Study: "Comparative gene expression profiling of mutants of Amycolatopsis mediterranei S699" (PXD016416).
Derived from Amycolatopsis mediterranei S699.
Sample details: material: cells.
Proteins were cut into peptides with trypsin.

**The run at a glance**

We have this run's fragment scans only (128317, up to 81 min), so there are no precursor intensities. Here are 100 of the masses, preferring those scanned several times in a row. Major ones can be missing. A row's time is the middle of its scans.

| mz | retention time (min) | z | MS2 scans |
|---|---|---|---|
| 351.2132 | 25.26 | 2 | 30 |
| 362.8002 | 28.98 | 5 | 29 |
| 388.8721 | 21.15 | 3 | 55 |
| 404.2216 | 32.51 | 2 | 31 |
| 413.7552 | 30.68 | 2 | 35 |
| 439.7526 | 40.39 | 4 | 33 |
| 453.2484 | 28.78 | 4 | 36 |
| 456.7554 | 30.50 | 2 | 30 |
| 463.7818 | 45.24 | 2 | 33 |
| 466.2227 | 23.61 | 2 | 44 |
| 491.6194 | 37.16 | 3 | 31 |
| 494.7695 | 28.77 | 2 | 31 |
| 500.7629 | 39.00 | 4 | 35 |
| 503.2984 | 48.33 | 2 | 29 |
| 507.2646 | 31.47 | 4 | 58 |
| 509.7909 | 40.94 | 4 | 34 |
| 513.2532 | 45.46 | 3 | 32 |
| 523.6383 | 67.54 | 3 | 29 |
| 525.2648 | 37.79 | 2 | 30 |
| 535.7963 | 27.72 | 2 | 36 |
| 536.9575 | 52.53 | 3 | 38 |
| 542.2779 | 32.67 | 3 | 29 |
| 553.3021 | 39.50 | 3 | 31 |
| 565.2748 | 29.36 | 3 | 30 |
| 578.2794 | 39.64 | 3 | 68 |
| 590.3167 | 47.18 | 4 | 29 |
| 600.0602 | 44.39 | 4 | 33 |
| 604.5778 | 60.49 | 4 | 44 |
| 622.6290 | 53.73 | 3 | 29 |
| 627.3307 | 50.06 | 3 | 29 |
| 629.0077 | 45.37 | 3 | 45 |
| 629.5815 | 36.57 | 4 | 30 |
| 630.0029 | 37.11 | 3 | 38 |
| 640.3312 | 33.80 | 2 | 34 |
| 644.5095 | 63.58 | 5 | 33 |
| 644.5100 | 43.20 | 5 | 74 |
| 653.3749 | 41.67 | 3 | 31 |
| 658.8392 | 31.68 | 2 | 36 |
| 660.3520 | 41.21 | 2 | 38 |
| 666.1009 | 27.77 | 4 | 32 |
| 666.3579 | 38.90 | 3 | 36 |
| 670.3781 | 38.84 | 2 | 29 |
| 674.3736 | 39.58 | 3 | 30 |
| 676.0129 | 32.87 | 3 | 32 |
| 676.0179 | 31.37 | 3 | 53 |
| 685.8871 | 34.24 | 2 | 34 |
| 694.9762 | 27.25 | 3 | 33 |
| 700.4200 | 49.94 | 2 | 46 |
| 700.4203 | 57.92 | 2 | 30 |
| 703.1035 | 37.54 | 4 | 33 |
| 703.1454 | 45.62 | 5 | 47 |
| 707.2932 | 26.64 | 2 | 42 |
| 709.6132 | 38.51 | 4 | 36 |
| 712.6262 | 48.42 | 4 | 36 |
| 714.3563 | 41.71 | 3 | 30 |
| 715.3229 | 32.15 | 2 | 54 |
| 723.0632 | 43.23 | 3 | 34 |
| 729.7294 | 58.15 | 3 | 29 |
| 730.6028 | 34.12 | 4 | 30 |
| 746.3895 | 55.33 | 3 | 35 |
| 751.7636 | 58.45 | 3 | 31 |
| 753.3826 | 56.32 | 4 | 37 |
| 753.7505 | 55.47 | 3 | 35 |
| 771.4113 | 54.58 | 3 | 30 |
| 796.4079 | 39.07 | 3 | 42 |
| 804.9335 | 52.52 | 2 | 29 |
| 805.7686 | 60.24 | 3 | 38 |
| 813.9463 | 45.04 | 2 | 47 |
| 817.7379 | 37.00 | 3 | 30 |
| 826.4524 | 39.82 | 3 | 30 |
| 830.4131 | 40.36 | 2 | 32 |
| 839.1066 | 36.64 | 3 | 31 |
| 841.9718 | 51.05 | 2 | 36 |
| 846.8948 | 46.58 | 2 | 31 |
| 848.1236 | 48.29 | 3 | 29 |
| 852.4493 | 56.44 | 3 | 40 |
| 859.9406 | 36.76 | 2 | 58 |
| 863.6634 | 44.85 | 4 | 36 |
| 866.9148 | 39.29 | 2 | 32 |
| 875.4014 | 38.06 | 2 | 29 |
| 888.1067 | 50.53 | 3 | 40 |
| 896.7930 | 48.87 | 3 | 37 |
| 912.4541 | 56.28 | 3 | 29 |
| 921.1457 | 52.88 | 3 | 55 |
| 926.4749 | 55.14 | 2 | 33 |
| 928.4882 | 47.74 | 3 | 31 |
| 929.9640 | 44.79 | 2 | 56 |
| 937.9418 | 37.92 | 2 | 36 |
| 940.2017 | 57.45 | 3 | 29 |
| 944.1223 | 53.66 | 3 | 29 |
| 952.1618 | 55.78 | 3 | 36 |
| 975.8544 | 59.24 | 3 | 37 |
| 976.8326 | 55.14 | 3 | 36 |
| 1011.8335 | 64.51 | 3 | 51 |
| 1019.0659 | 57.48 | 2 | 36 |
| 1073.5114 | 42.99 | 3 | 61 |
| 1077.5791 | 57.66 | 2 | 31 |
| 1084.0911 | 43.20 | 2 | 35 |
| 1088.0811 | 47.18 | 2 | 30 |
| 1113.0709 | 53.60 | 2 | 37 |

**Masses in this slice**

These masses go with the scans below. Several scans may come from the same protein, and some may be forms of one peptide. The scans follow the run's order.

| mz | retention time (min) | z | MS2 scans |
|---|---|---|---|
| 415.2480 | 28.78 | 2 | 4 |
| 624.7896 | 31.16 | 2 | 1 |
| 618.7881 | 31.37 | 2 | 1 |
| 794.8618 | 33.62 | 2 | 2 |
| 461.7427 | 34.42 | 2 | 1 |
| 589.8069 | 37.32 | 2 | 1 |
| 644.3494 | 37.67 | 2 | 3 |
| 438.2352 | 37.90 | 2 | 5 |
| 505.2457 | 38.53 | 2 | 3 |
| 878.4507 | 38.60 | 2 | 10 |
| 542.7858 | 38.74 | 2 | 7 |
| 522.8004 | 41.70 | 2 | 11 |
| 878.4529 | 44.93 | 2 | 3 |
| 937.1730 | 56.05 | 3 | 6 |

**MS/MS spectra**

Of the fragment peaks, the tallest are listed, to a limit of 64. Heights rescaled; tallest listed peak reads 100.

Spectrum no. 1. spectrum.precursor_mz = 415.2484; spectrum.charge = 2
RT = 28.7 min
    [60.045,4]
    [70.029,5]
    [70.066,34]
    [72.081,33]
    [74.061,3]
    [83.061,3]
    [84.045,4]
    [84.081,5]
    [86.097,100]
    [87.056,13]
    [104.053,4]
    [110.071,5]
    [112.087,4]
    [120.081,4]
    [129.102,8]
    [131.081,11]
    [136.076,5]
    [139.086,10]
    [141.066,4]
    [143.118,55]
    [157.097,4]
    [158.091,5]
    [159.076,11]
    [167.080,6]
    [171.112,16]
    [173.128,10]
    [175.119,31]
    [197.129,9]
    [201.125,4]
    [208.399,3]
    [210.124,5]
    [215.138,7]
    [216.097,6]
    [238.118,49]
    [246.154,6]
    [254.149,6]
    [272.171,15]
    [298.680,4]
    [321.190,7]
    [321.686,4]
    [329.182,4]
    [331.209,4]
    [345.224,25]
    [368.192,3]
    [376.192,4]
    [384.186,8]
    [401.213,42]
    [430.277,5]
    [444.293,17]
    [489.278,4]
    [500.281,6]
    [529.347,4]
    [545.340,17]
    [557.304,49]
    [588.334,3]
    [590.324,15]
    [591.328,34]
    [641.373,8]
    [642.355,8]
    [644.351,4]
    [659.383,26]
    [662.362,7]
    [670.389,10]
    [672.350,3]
Putative peptide: GLNTVVAR
How sure: firm, 99%
From: Condensation domain-containing protein involved in non-ribosomal peptide synthesis (RAM_31960, A0A9R0UBM4)
Fragment assignments: y1 +R = 175.119, y2 +A = 246.154, y3 +V = 345.224, y4 +V = 444.293, y5 +T = 545.340, y6 +N = 659.383, b2 +GL = 171.112, y1-NH3 = 158.091, y6-H2O = 641.373, y6-NH3 = 642.355, y6-H2O^2+ = 321.190, y6-NH3^2+ = 321.686, b4-H2O = 368.192, a2 = 143.118, int TV-CO = 173.128, int TV = 201.125, int NT = 216.097, immonium V = 72.081, immonium T = 74.061, immonium L/I = 86.097, immonium N = 87.056, immonium R-NH3 = 112.087
Likely co-fragmented peptide: ASLGVPER (2+), giving b2 = 159.076, b4 = 329.182, y3 = 401.213, y4 = 500.281, y5 = 557.304, y6 = 670.389

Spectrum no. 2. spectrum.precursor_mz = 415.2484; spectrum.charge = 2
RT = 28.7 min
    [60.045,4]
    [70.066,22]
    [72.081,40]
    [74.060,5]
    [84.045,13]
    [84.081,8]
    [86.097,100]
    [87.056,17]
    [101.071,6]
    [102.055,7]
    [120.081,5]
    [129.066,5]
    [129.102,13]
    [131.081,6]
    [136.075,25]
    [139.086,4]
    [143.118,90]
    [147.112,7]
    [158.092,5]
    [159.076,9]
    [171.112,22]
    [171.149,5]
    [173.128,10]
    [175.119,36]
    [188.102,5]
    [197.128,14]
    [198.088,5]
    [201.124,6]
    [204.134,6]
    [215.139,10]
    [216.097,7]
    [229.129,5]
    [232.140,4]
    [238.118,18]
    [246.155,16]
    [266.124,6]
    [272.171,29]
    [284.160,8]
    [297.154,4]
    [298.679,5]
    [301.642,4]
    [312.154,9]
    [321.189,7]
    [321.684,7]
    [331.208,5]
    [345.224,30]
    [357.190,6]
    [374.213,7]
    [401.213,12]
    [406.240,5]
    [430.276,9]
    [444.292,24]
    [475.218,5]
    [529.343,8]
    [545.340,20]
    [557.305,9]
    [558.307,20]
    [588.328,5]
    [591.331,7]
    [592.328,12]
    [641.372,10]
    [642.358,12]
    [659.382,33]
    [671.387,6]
Same precursor as scan 1 and at about the same time. Shared peaks include scan 1's b2, y1, y2, y3, y4, y5 and y6.
Putative peptide: GLNTVVAR
How sure: firm, 99%
From: Condensation domain-containing protein involved in non-ribosomal peptide synthesis (RAM_31960, A0A9R0UBM4)
Fragment assignments: y1 +R = 175.119, y2 +A = 246.155, y3 +V = 345.224, y4 +V = 444.292, y5 +T = 545.340, y6 +N = 659.382, b2 +GL = 171.112, y1-NH3 = 158.092, y2-NH3 = 229.129, y6-H2O = 641.372, y6-NH3 = 642.358, y6-H2O^2+ = 321.189, y6-NH3^2+ = 321.684, a2 = 143.118, precursor-H2O^2+ = 406.240, int TV-CO = 173.128, int NT-CO = 188.102, int NT-H2O = 198.088, int TV = 201.124, int NT = 216.097, immonium V = 72.081, immonium T = 74.060, immonium L/I = 86.097, immonium N = 87.056

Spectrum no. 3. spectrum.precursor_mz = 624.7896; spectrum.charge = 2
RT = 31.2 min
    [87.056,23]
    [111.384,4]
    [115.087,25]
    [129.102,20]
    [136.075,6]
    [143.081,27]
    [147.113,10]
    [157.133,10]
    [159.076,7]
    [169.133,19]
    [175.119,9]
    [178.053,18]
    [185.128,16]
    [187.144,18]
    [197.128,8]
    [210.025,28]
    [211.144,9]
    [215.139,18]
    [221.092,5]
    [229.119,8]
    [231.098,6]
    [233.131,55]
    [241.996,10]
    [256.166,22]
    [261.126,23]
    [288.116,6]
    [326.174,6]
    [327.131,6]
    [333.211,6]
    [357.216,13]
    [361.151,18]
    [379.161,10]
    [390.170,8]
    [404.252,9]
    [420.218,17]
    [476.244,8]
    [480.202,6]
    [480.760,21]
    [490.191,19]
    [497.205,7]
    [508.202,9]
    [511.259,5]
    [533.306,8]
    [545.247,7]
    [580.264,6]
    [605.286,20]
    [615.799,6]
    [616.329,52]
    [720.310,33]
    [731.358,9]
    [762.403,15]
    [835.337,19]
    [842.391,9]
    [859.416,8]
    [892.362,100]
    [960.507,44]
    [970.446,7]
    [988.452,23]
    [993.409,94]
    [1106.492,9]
Putative peptide: M[Oxidation]LEQDPDASVK
How sure: good, 90%
From: Condensation domain-containing protein involved in non-ribosomal peptide synthesis (RAM_31960, A0A9R0UBM4)
Fragment assignments: y1 +K = 147.113, y3 +SV = 333.211, y4 +A = 404.252, y6 +PD = 616.329, y7 +D = 731.358, y8 +Q = 859.416, y9 +E = 988.452, b2 +M[Oxidation]L = 261.126, b3 +E = 390.170, y1-H2O = 129.102, y8-NH3 = 842.391, y9-H2O = 970.446, b2-CH4SO = 197.128, a2 = 233.131

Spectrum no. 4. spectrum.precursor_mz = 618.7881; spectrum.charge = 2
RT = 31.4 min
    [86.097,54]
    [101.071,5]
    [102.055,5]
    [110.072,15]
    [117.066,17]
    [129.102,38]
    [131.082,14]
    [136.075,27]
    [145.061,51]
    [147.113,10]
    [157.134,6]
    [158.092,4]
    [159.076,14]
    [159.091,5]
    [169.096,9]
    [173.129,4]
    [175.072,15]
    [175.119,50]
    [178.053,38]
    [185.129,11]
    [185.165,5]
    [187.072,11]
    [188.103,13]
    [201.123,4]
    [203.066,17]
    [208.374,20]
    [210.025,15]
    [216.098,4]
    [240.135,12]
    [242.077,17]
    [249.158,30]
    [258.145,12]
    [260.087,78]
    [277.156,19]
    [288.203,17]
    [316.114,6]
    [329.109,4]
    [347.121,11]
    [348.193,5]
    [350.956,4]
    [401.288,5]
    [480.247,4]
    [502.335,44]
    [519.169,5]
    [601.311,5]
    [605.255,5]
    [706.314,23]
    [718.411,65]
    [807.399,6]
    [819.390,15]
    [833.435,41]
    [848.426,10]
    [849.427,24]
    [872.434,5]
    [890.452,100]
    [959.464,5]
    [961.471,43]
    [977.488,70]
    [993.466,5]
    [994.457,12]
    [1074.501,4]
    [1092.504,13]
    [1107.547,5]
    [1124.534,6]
Putative peptide: SGDSGDTDTLLR
How sure: firm, 99%
From: GCN5-related N-acetyltransferase (RAM_40685, A0A9R0UD51)
Fragment assignments: y1 +R = 175.119, y2 +L = 288.203, y3 +L = 401.288, y4 +T = 502.335, y6 +TD = 718.411, y7 +D = 833.435, y8 +G = 890.452, y9 +S = 977.488, y10 +D = 1092.504, b2 +SG = 145.061, b3 +D = 260.087, b4 +S = 347.121, b6 +GD = 519.169, y1-NH3 = 158.092, y9-H2O^2+ = 480.247, y10-H2O = 1074.501, b3-H2O = 242.077, b4-H2O = 329.109, a2 = 117.066, int DS-CO = 175.072, int DS = 203.066, immonium L/I = 86.097
Likely co-fragmented peptide: IYAALTNNSDR (2+), giving b2 = 277.156, b3 = 348.193, y6 = 706.314, y7 = 819.390, y9 = 961.471, y10 = 1124.534

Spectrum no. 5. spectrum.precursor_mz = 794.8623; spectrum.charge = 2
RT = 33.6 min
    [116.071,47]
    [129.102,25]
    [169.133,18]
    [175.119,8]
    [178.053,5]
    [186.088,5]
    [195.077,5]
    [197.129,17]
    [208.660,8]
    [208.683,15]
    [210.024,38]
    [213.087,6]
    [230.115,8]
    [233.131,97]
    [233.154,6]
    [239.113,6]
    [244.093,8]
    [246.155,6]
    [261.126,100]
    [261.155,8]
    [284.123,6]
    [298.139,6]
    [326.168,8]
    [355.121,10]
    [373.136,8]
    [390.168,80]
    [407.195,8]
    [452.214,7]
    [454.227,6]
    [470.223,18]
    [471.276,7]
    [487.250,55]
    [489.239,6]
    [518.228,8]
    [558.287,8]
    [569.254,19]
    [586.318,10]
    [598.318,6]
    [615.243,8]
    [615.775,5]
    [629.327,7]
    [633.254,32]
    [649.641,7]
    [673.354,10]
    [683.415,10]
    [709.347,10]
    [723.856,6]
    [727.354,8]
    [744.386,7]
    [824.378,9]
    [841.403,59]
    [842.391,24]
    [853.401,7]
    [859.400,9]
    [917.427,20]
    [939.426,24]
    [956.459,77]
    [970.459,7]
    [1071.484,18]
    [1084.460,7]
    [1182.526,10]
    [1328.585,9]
Against scan 3, the neutral mass is about 340.15 Da heavier. Recurring here: scan 3's b2 and b3. Moved by the same mass: that scan's y1 to 487.250 (y4 here), y3 to 673.354 (y6 here), y4 to 744.386 (y7 here), y6 to 956.459 (y9 here), y7 to 1071.484 (y10 here).
Putative peptide: M[Oxidation]LEQDPDASVKENP
How sure: firm, 99%
From: Condensation domain-containing protein involved in non-ribosomal peptide synthesis (RAM_31960, A0A9R0UBM4)
Fragment assignments: y1 +P = 116.071, y2 +N = 230.115, y4 +KE = 487.250, y5 +V = 586.318, y6 +S = 673.354, y7 +A = 744.386, y8 +D = 859.400, y9 +P = 956.459, y10 +D = 1071.484, y12 +EQ = 1328.585, b2 +M[Oxidation]L = 261.126, b3 +E = 390.168, b4 +Q = 518.228, b5 +D = 633.254, b11^2+ = 615.775, y2-NH3 = 213.087, y4-NH3 = 470.223, y7-NH3 = 727.354, y8-H2O = 841.403, y8-NH3 = 842.391, y9-NH3 = 939.426, y11-NH3 = 1182.526, b2-CH4SO = 197.129, b3-CH4SO = 326.168, b4-CH4SO = 454.227, b5-CH4SO = 569.254, b5-H2O = 615.243, b10-H2O = 1084.460, a2 = 233.131, int QD = 244.093, int PDA = 284.123, int EQD-H2O = 355.121, int EQD = 373.136, int PDASVK = 598.318

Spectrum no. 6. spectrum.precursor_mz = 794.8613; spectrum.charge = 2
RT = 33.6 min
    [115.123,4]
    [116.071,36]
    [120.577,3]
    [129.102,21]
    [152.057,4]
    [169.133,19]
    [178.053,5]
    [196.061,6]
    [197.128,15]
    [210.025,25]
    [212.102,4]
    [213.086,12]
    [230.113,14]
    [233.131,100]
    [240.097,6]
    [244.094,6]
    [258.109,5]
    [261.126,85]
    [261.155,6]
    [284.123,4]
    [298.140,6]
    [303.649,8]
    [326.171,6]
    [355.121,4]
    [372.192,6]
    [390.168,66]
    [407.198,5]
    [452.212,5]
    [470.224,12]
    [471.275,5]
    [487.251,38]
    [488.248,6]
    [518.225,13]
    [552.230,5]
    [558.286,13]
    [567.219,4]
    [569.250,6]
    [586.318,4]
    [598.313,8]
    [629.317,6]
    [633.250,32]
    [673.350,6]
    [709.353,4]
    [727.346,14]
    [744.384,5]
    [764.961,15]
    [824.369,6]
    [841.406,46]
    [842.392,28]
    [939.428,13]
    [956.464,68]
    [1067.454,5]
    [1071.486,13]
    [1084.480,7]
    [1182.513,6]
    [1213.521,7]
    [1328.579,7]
The same precursor as scan 5 and at about the same time. Shared peaks include that scan's y2, y4, y5, y6, y7, y9, y10 and y12.
Putative peptide: M[Oxidation]LEQDPDASVKENP
How sure: firm, 99%
From: Condensation domain-containing protein involved in non-ribosomal peptide synthesis (RAM_31960, A0A9R0UBM4)
Fragment assignments: y1 +P = 116.071, y2 +N = 230.113, y4 +KE = 487.251, y5 +V = 586.318, y6 +S = 673.350, y7 +A = 744.384, y9 +PD = 956.464, y10 +D = 1071.486, y12 +EQ = 1328.579, b2 +M[Oxidation]L = 261.126, b3 +E = 390.168, b4 +Q = 518.225, b5 +D = 633.250, y2-H2O = 212.102, y2-NH3 = 213.086, y4-NH3 = 470.224, y8-H2O = 841.406, y8-NH3 = 842.392, y9-NH3 = 939.428, y11-NH3 = 1182.513, b2-CH4SO = 197.128, b3-CH4SO = 326.171, b5-CH4SO = 569.250, b11-NH3 = 1213.521, a2 = 233.131, int EQ-H2O = 240.097, int QD = 244.094, int EQ = 258.109, int PDA = 284.123, int PDASVK = 598.313

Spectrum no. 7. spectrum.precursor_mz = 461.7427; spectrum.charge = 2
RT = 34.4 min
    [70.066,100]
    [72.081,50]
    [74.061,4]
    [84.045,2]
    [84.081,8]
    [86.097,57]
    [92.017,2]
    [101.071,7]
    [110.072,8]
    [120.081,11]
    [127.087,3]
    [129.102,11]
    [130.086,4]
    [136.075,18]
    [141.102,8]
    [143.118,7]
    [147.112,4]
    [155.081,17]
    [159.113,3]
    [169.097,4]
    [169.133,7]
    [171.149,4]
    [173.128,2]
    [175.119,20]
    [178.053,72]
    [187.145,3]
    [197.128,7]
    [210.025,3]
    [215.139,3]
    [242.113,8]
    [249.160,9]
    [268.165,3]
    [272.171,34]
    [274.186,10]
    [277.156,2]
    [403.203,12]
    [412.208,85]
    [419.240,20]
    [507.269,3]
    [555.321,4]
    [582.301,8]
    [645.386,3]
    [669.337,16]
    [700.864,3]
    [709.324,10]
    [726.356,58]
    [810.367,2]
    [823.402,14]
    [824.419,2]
Putative peptide: VPGSYPFR
How sure: firm, 99%
From: (S)-3-amino-2-methylpropionate transaminase (RAM_06070, A0A9R0NSD1)
Fragment assignments: y1 +R = 175.119, y3 +PF = 419.240, y4 +Y = 582.301, y5 +S = 669.337, y6 +G = 726.356, y7 +P = 823.402, y7^2+ = 412.208, b2 +VP = 197.128, y6-NH3 = 709.324, y7-H2O^2+ = 403.203, a2 = 169.133, int PG-CO = 127.087, int PG = 155.081, int PGS = 242.113, immonium P = 70.066, immonium V = 72.081, immonium F = 120.081, immonium Y = 136.075

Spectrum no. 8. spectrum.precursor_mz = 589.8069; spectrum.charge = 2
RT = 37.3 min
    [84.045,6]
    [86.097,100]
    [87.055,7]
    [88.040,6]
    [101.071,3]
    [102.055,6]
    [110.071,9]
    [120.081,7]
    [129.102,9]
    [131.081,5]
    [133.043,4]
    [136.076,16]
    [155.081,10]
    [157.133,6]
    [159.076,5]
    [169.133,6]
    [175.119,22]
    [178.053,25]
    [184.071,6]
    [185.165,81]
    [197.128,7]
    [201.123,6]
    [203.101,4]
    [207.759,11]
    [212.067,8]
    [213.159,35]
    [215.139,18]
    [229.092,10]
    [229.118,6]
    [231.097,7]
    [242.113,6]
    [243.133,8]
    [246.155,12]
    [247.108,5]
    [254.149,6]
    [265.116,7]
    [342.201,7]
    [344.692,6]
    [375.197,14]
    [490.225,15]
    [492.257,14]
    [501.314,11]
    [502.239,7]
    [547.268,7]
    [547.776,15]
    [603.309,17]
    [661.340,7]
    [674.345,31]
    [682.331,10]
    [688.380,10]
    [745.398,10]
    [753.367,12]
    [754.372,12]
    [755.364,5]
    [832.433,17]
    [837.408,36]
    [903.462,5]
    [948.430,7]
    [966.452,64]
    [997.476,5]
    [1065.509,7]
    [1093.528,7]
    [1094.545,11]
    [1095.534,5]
Putative peptide: LVEYALDEAR
How sure: firm, 99%
From: GCN5-related N-acetyltransferase (RAM_40685, A0A9R0UD51)
Fragment assignments: y1 +R = 175.119, y2 +A = 246.155, y3 +E = 375.197, y4 +D = 490.225, y5 +L = 603.309, y6 +A = 674.345, y7 +Y = 837.408, y8 +E = 966.452, y9 +V = 1065.509, b2 +LV = 213.159, b3 +E = 342.201, y8-H2O = 948.430, a2 = 185.165, int VE-CO = 201.123, int VE = 229.118, immonium E-H2O = 84.045, immonium L/I = 86.097, immonium D = 88.040, immonium E = 102.055, immonium Y = 136.076

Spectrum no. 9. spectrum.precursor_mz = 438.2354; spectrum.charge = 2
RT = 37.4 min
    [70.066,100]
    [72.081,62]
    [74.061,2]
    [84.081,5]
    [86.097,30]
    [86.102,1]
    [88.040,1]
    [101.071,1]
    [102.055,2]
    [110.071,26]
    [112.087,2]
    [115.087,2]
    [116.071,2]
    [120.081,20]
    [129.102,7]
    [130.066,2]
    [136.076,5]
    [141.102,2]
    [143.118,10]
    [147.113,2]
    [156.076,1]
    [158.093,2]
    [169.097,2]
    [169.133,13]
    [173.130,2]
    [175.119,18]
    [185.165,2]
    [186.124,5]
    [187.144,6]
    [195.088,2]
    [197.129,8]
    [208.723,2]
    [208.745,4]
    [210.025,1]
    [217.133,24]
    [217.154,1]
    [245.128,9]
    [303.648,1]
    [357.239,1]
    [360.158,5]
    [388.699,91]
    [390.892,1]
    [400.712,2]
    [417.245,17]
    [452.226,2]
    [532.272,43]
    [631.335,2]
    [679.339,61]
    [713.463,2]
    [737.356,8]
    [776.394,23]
Putative peptide: VPFDLER
How sure: firm, 99%
From: Condensation domain-containing protein involved in non-ribosomal peptide synthesis (RAM_31960, A0A9R0UBM4)
Fragment assignments: y1 +R = 175.119, y3 +LE = 417.245, y4 +D = 532.272, y5 +F = 679.339, y6 +P = 776.394, y6^2+ = 388.699, b2 +VP = 197.129, y1-NH3 = 158.093, a2 = 169.133, int PF-CO = 217.133, int PF = 245.128, int PFD = 360.158, immonium P = 70.066, immonium V = 72.081, immonium L/I = 86.097, immonium D = 88.040, immonium E = 102.055, immonium R-NH3 = 112.087, immonium F = 120.081

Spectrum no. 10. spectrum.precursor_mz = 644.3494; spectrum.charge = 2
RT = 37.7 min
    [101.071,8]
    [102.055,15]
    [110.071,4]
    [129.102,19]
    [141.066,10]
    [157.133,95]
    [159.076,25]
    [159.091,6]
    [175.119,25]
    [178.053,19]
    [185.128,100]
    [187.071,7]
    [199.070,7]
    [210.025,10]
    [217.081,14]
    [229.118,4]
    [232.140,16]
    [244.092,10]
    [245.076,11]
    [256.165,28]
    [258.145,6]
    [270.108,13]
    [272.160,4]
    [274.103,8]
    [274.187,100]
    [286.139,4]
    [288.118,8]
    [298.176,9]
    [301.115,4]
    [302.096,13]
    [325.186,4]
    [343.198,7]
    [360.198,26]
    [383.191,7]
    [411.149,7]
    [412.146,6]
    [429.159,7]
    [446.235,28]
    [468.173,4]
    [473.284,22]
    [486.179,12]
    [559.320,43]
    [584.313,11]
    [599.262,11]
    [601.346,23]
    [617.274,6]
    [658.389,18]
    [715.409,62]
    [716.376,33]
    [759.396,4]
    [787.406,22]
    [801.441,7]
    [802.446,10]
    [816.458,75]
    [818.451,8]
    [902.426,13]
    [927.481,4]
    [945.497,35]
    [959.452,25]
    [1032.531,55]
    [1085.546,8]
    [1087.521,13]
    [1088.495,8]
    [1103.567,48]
Putative peptide: ALASETGVIGDVR
How sure: firm, 99%
From: (S)-3-amino-2-methylpropionate transaminase (RAM_06070, A0A9R0NSD1)
Fragment assignments: y1 +R = 175.119, y2 +V = 274.187, y4 +GD = 446.235, y5 +I = 559.320, y6 +V = 658.389, y7 +G = 715.409, y8 +T = 816.458, y9 +E = 945.497, y10 +S = 1032.531, y11 +A = 1103.567, b2 +AL = 185.128, b3 +A = 256.165, b4 +S = 343.198, y9-H2O = 927.481, b4-H2O = 325.186, a2 = 157.133, int AS-H2O = 141.066, int AS = 159.076, int SE-H2O = 199.070, int SE = 217.081, int TGV = 258.145, int ASE-H2O = 270.108, int LAS = 272.160, int IGD = 286.139, int ASE = 288.118, immonium E = 102.055

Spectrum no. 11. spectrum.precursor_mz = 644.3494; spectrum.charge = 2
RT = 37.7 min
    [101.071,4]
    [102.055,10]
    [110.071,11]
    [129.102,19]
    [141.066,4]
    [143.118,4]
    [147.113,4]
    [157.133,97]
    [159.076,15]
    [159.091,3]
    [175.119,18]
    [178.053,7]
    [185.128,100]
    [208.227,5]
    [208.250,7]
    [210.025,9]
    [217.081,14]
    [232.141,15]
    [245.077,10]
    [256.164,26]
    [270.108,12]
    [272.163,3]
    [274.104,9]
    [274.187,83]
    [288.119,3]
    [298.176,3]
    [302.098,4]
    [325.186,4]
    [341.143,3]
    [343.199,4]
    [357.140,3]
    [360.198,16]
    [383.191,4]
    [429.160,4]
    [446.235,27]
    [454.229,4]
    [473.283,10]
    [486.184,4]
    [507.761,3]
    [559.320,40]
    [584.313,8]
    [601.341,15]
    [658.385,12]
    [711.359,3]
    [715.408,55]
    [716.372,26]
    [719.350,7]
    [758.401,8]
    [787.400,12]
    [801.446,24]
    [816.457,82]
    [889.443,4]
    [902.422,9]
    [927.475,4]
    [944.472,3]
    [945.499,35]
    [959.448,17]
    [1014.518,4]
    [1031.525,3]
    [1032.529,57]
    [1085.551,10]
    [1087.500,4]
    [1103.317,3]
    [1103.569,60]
Same precursor as scan 10 and at about the same time. The peaks in common include scan 10's y4, y5, y6, y7, y8, y9, y10 and y11.
Putative peptide: ALASETGVIGDVR
How sure: firm, 99%
From: (S)-3-amino-2-methylpropionate transaminase (RAM_06070, A0A9R0NSD1)
Fragment assignments: y1 +R = 175.119, y2 +V = 274.187, y4 +GD = 446.235, y5 +I = 559.320, y6 +V = 658.385, y7 +G = 715.408, y8 +T = 816.457, y9 +E = 945.499, y10 +S = 1032.529, y11 +A = 1103.569, b2 +AL = 185.128, b3 +A = 256.164, b4 +S = 343.199, b11 = 1014.518, y10-H2O^2+ = 507.761, y11-H2O = 1085.551, b4-H2O = 325.186, b5-H2O = 454.229, b8-H2O = 711.359, a2 = 157.133, int AS-H2O = 141.066, int AS = 159.076, int SE = 217.081, int ASE-H2O = 270.108, int ASE = 288.119, immonium E = 102.055

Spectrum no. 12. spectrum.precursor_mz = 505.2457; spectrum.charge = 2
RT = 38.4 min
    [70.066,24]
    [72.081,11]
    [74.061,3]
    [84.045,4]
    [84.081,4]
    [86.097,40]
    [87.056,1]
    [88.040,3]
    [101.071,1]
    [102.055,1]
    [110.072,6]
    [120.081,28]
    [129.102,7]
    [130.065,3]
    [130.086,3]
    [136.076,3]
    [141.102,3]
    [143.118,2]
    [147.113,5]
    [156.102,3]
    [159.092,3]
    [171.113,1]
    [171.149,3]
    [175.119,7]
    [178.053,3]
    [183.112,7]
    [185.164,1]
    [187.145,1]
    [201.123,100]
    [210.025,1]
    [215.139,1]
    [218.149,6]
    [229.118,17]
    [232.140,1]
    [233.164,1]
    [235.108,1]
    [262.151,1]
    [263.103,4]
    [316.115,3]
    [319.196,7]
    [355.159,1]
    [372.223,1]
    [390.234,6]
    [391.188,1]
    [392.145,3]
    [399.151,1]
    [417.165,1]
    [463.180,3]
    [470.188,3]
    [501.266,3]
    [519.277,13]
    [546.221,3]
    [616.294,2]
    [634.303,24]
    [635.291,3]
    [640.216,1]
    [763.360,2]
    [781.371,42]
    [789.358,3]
Putative peptide: DLFDEATAK
How sure: firm, 99%
From: Condensation domain-containing protein involved in non-ribosomal peptide synthesis (RAM_31960, A0A9R0UBM4)
Fragment assignments: y1 +K = 147.113, y2 +A = 218.149, y3 +T = 319.196, y4 +A = 390.234, y5 +E = 519.277, y6 +D = 634.303, y7 +F = 781.371, y7^2+ = 391.188, b2 +DL = 229.118, y1-H2O = 129.102, y1-NH3 = 130.086, y4-H2O = 372.223, y5-H2O = 501.266, y6-H2O = 616.294, y7-H2O = 763.360, a1 = 88.040, a2 = 201.123, int FD-CO = 235.108, int FD = 263.103, int DEA = 316.115, int FDE = 392.145, int FDEA = 463.180, immonium T = 74.061, immonium E-H2O = 84.045, immonium K-NH3 = 84.081, immonium L/I = 86.097, immonium E = 102.055, immonium F = 120.081

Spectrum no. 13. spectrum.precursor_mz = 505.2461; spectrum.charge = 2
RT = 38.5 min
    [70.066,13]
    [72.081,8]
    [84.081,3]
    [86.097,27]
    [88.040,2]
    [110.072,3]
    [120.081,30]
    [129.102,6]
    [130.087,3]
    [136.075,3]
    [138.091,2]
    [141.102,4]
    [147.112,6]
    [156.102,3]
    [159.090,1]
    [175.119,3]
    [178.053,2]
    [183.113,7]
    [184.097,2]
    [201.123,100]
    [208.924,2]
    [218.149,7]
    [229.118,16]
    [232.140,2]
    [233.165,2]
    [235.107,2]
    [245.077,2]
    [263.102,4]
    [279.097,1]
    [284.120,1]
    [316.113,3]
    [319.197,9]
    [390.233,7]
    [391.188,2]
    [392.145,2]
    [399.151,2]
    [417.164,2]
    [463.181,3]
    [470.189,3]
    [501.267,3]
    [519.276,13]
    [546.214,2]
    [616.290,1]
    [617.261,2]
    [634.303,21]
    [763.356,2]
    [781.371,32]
The same precursor as scan 12 and at about the same time. Shared peaks include scan 12's y1, y2, y3, y4, y5, y6, y7 and y7^2+.
Putative peptide: DLFDEATAK
How sure: firm, 99%
From: Condensation domain-containing protein involved in non-ribosomal peptide synthesis (RAM_31960, A0A9R0UBM4)
Fragment assignments: y1 +K = 147.112, y2 +A = 218.149, y3 +T = 319.197, y4 +A = 390.233, y5 +E = 519.276, y6 +D = 634.303, y7 +F = 781.371, y7^2+ = 391.188, b2 +DL = 229.118, y1-H2O = 129.102, y1-NH3 = 130.087, y5-H2O = 501.267, y6-H2O = 616.290, y7-H2O = 763.356, a1 = 88.040, a2 = 201.123, int FD-CO = 235.107, int DE = 245.077, int FD = 263.102, int DEA = 316.113, int FDE = 392.145, int DEAT = 417.164, int FDEA = 463.181, immonium K-NH3 = 84.081, immonium L/I = 86.097, immonium F = 120.081

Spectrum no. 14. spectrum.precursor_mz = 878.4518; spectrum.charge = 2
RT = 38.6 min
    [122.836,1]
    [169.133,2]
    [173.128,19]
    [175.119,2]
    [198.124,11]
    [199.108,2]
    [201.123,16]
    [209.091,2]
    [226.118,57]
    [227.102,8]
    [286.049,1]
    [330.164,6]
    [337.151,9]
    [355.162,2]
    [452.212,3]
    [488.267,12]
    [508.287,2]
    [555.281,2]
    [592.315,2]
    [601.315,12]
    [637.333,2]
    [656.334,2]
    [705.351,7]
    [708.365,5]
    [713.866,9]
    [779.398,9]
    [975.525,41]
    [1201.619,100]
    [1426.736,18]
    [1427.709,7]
Putative peptide: TVEPQPEPVAAEVAYR
How sure: firm, 99%
From: Condensation domain-containing protein involved in non-ribosomal peptide synthesis (RAM_31960, A0A9R0UBM4)
Fragment assignments: y1 +R = 175.119, y4 +VAY = 508.287, y5 +E = 637.333, y6 +A = 708.365, y7 +A = 779.398, y9 +PV = 975.525, y9^2+ = 488.267, y11 +PE = 1201.619, y11^2+ = 601.315, y13 +PQ = 1426.736, y13^2+ = 713.866, b2 +TV = 201.123, b3 +E = 330.164, b5 +PQ = 555.281, y11-H2O^2+ = 592.315, y12-H2O^2+ = 656.334, y13-NH3^2+ = 705.351, a2 = 173.128, int PQ-CO = 198.124, int EP-CO = 199.108, int EP-H2O = 209.091, int PQ = 226.118, int EP = 227.102, int EPQ-H2O = 337.151, int EPQ = 355.162, int EPQP = 452.212

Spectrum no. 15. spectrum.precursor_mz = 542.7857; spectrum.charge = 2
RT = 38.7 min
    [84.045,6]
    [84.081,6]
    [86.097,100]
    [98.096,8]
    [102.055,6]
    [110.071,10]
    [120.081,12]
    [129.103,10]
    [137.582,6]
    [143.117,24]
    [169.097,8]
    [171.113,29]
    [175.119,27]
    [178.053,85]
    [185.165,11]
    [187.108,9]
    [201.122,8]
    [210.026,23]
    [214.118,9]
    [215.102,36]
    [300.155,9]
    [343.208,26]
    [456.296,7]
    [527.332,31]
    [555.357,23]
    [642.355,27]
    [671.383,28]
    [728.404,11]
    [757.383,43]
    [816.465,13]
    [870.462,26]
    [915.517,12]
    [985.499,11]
Putative peptide: VDLDDALPAR
How sure: firm, 99%
From: Condensation domain-containing protein involved in non-ribosomal peptide synthesis (RAM_31960, A0A9R0UBM4)
Fragment assignments: y1 +R = 175.119, y3 +PA = 343.208, y4 +L = 456.296, y5 +A = 527.332, y6 +D = 642.355, y7 +D = 757.383, y8 +L = 870.462, y9 +D = 985.499, b2 +VD = 215.102, a2 = 187.108, int PA = 169.097, int DAL = 300.155, immonium L/I = 86.097

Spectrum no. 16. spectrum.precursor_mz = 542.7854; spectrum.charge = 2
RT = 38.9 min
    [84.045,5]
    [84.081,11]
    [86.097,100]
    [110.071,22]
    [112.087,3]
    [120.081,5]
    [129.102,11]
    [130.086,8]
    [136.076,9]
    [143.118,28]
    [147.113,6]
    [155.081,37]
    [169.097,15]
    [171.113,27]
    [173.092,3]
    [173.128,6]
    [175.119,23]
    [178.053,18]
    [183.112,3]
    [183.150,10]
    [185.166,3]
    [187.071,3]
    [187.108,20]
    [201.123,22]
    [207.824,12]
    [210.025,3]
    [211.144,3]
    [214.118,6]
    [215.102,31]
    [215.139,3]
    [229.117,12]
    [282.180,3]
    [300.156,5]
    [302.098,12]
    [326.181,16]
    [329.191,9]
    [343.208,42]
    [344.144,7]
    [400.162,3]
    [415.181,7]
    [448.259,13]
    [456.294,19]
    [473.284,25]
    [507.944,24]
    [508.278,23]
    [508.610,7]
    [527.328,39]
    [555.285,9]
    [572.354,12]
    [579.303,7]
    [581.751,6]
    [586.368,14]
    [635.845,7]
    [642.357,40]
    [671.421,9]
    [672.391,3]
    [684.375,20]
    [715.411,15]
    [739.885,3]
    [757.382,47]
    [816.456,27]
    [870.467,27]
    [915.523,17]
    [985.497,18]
Same precursor as scan 15 and at about the same time. Recurring here: scan 15's y1, y3, y4, y5, y6, y7, y8 and y9.
Putative peptide: VDLDDALPAR
How sure: firm, 99%
From: Condensation domain-containing protein involved in non-ribosomal peptide synthesis (RAM_31960, A0A9R0UBM4)
Fragment assignments: y1 +R = 175.119, y3 +PA = 343.208, y4 +L = 456.294, y5 +A = 527.328, y6 +D = 642.357, y7 +D = 757.382, y8 +L = 870.467, y9 +D = 985.497, b2 +VD = 215.102, y3-NH3 = 326.181, a2 = 187.108, int PA = 169.097, int LP-CO = 183.150, int DA = 187.071, int DL-CO = 201.123, int LP = 211.144, int DL = 229.117, int ALP = 282.180, int DAL = 300.156, int DDA = 302.098, int DLD = 344.144, int LDDA = 415.181, immonium L/I = 86.097, immonium R-NH3 = 112.087
Likely co-fragmented peptide: AVVTEIGAGLR (2+), giving b2 = 171.113, y5 = 473.284, y6 = 586.368, y7 = 715.411, y8 = 816.456, y9 = 915.523

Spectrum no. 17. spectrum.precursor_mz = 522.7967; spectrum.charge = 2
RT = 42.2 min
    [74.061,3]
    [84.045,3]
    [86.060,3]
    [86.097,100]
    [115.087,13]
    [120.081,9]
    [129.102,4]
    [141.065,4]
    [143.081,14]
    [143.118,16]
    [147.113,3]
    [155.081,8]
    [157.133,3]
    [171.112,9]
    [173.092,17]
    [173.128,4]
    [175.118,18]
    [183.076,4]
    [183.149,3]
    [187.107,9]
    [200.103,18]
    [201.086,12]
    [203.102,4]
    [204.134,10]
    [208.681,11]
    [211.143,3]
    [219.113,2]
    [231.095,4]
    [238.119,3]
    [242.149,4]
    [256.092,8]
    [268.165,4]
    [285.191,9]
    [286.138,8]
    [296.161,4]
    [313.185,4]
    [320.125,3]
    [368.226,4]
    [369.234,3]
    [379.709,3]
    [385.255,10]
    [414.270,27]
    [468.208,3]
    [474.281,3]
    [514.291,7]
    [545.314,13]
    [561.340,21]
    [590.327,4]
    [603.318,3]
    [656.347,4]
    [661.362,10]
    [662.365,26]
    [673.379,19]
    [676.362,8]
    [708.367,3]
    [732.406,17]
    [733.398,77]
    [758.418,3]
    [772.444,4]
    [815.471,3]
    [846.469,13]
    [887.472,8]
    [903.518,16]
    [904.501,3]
Putative peptide: AAGLAFEPLR
How sure: firm, 99%
From: Condensation domain-containing protein involved in non-ribosomal peptide synthesis (RAM_31960, A0A9R0UBM4)
Fragment assignments: y1 +R = 175.118, y3 +PL = 385.255, y4 +E = 514.291, y5 +F = 661.362, y6 +A = 732.406, b2 +AA = 143.081, b3 +G = 200.103, b4 +L = 313.185, y3-NH3 = 368.226, a2 = 115.087, a4 = 285.191, int AGL = 242.149, immonium E-H2O = 84.045, immonium L/I = 86.097, immonium F = 120.081
Likely co-fragmented peptide: EALGDFPLGK (2+), giving y1 = 147.113, b2 = 201.086, y2 = 204.134, y4 = 414.270, y5 = 561.340, y6 = 676.362, y8 = 846.469

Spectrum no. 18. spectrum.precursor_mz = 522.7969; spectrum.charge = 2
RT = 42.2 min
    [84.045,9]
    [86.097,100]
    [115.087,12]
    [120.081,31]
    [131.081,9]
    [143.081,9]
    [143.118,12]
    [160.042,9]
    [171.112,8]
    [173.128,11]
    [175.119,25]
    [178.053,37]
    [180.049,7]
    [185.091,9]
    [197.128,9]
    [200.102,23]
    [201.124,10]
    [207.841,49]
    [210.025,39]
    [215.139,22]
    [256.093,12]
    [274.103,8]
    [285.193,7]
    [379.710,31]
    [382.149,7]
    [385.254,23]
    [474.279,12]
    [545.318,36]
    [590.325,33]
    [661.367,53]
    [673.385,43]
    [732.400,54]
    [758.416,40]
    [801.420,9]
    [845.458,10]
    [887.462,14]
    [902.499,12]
The same precursor as scan 17 and at about the same time. Shared peaks include scan 17's b2, b3, y1, y3, y5 and y6.
Putative peptide: AAGLAFEPLR
How sure: firm, 99%
From: Condensation domain-containing protein involved in non-ribosomal peptide synthesis (RAM_31960, A0A9R0UBM4)
Fragment assignments: y1 +R = 175.119, y3 +PL = 385.254, y5 +FE = 661.367, y6 +A = 732.400, y8 +GL = 902.499, b2 +AA = 143.081, b3 +G = 200.102, a2 = 115.087, int GL-CO = 143.118, int GL = 171.112, immonium E-H2O = 84.045, immonium L/I = 86.097, immonium F = 120.081

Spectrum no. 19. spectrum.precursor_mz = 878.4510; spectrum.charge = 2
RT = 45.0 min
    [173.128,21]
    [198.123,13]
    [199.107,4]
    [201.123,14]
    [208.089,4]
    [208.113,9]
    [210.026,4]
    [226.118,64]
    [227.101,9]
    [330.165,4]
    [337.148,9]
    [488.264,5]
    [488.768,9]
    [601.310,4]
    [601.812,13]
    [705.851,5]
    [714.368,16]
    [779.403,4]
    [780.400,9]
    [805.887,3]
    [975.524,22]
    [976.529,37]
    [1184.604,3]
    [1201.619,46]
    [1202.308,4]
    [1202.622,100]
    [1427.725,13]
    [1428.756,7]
Same precursor as scan 14, but 6 min later. Recurring here: that scan's b2, b3, y7, y9, y9^2+, y11 and y11^2+.
Putative peptide: TVEPQPEPVAAEVAYR
How sure: good, 90%
From: Condensation domain-containing protein involved in non-ribosomal peptide synthesis (RAM_31960, A0A9R0UBM4)
Fragment assignments: y7 = 779.403, y9 +PV = 975.524, y9^2+ = 488.264, y11 +PE = 1201.619, y11^2+ = 601.310, b2 +TV = 201.123, b3 +E = 330.165, a2 = 173.128

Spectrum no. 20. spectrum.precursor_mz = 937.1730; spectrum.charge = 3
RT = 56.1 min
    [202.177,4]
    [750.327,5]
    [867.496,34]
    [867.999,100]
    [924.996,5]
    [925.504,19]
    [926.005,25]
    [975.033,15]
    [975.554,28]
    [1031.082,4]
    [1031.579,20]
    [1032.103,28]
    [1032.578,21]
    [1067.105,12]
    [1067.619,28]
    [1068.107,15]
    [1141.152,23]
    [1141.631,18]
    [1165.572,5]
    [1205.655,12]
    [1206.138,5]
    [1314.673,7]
Putative peptide: no reliable match

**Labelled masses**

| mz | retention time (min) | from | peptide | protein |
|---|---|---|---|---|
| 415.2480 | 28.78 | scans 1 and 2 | GLNTVVAR | Condensation domain-containing protein involved in non-ribosomal peptide synthesis (A0A9R0UBM4) |
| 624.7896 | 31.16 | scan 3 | M[Oxidation]LEQDPDASVK | Condensation domain-containing protein involved in non-ribosomal peptide synthesis (A0A9R0UBM4) |
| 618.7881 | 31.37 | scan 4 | SGDSGDTDTLLR | GCN5-related N-acetyltransferase (A0A9R0UD51) |
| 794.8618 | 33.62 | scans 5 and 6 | M[Oxidation]LEQDPDASVKENP | Condensation domain-containing protein involved in non-ribosomal peptide synthesis (A0A9R0UBM4) |
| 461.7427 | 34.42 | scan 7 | VPGSYPFR | (S)-3-amino-2-methylpropionate transaminase (A0A9R0NSD1) |
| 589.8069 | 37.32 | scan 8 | LVEYALDEAR | GCN5-related N-acetyltransferase (A0A9R0UD51) |
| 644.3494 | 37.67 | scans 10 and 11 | ALASETGVIGDVR | (S)-3-amino-2-methylpropionate transaminase (A0A9R0NSD1) |
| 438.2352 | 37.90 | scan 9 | VPFDLER | Condensation domain-containing protein involved in non-ribosomal peptide synthesis (A0A9R0UBM4) |
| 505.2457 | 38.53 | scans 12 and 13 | DLFDEATAK | Condensation domain-containing protein involved in non-ribosomal peptide synthesis (A0A9R0UBM4) |
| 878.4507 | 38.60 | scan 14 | TVEPQPEPVAAEVAYR | Condensation domain-containing protein involved in non-ribosomal peptide synthesis (A0A9R0UBM4) |
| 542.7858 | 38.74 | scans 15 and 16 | VDLDDALPAR | Condensation domain-containing protein involved in non-ribosomal peptide synthesis (A0A9R0UBM4) |
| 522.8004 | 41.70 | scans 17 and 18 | AAGLAFEPLR | Condensation domain-containing protein involved in non-ribosomal peptide synthesis (A0A9R0UBM4) |
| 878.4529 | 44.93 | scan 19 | TVEPQPEPVAAEVAYR | Condensation domain-containing protein involved in non-ribosomal peptide synthesis (A0A9R0UBM4) |
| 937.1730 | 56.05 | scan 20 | unknown | - |

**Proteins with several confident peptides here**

- Scans 1, 2, 3, 5, 6, 9, 12, 13, 14, 15, 16, 17, 18 and 19: 8 peptides of Condensation domain-containing protein involved in non-ribosomal peptide synthesis (RAM_31960, A0A9R0UBM4). These scans cover residues 57-64, 111-117, 303-312, 369-378, 409-417, 451-466 and 542-555 of its 555 residues.
- Scans 4 and 8: 2 peptides of GCN5-related N-acetyltransferase (RAM_40685, A0A9R0UD51). These scans cover residues 8-19 and 112-121 of its 170 residues.
- Scans 7, 10 and 11: 2 peptides of (S)-3-amino-2-methylpropionate transaminase (RAM_06070, A0A9R0NSD1). These scans cover residues 193-200 and 362-374 of its 451 residues.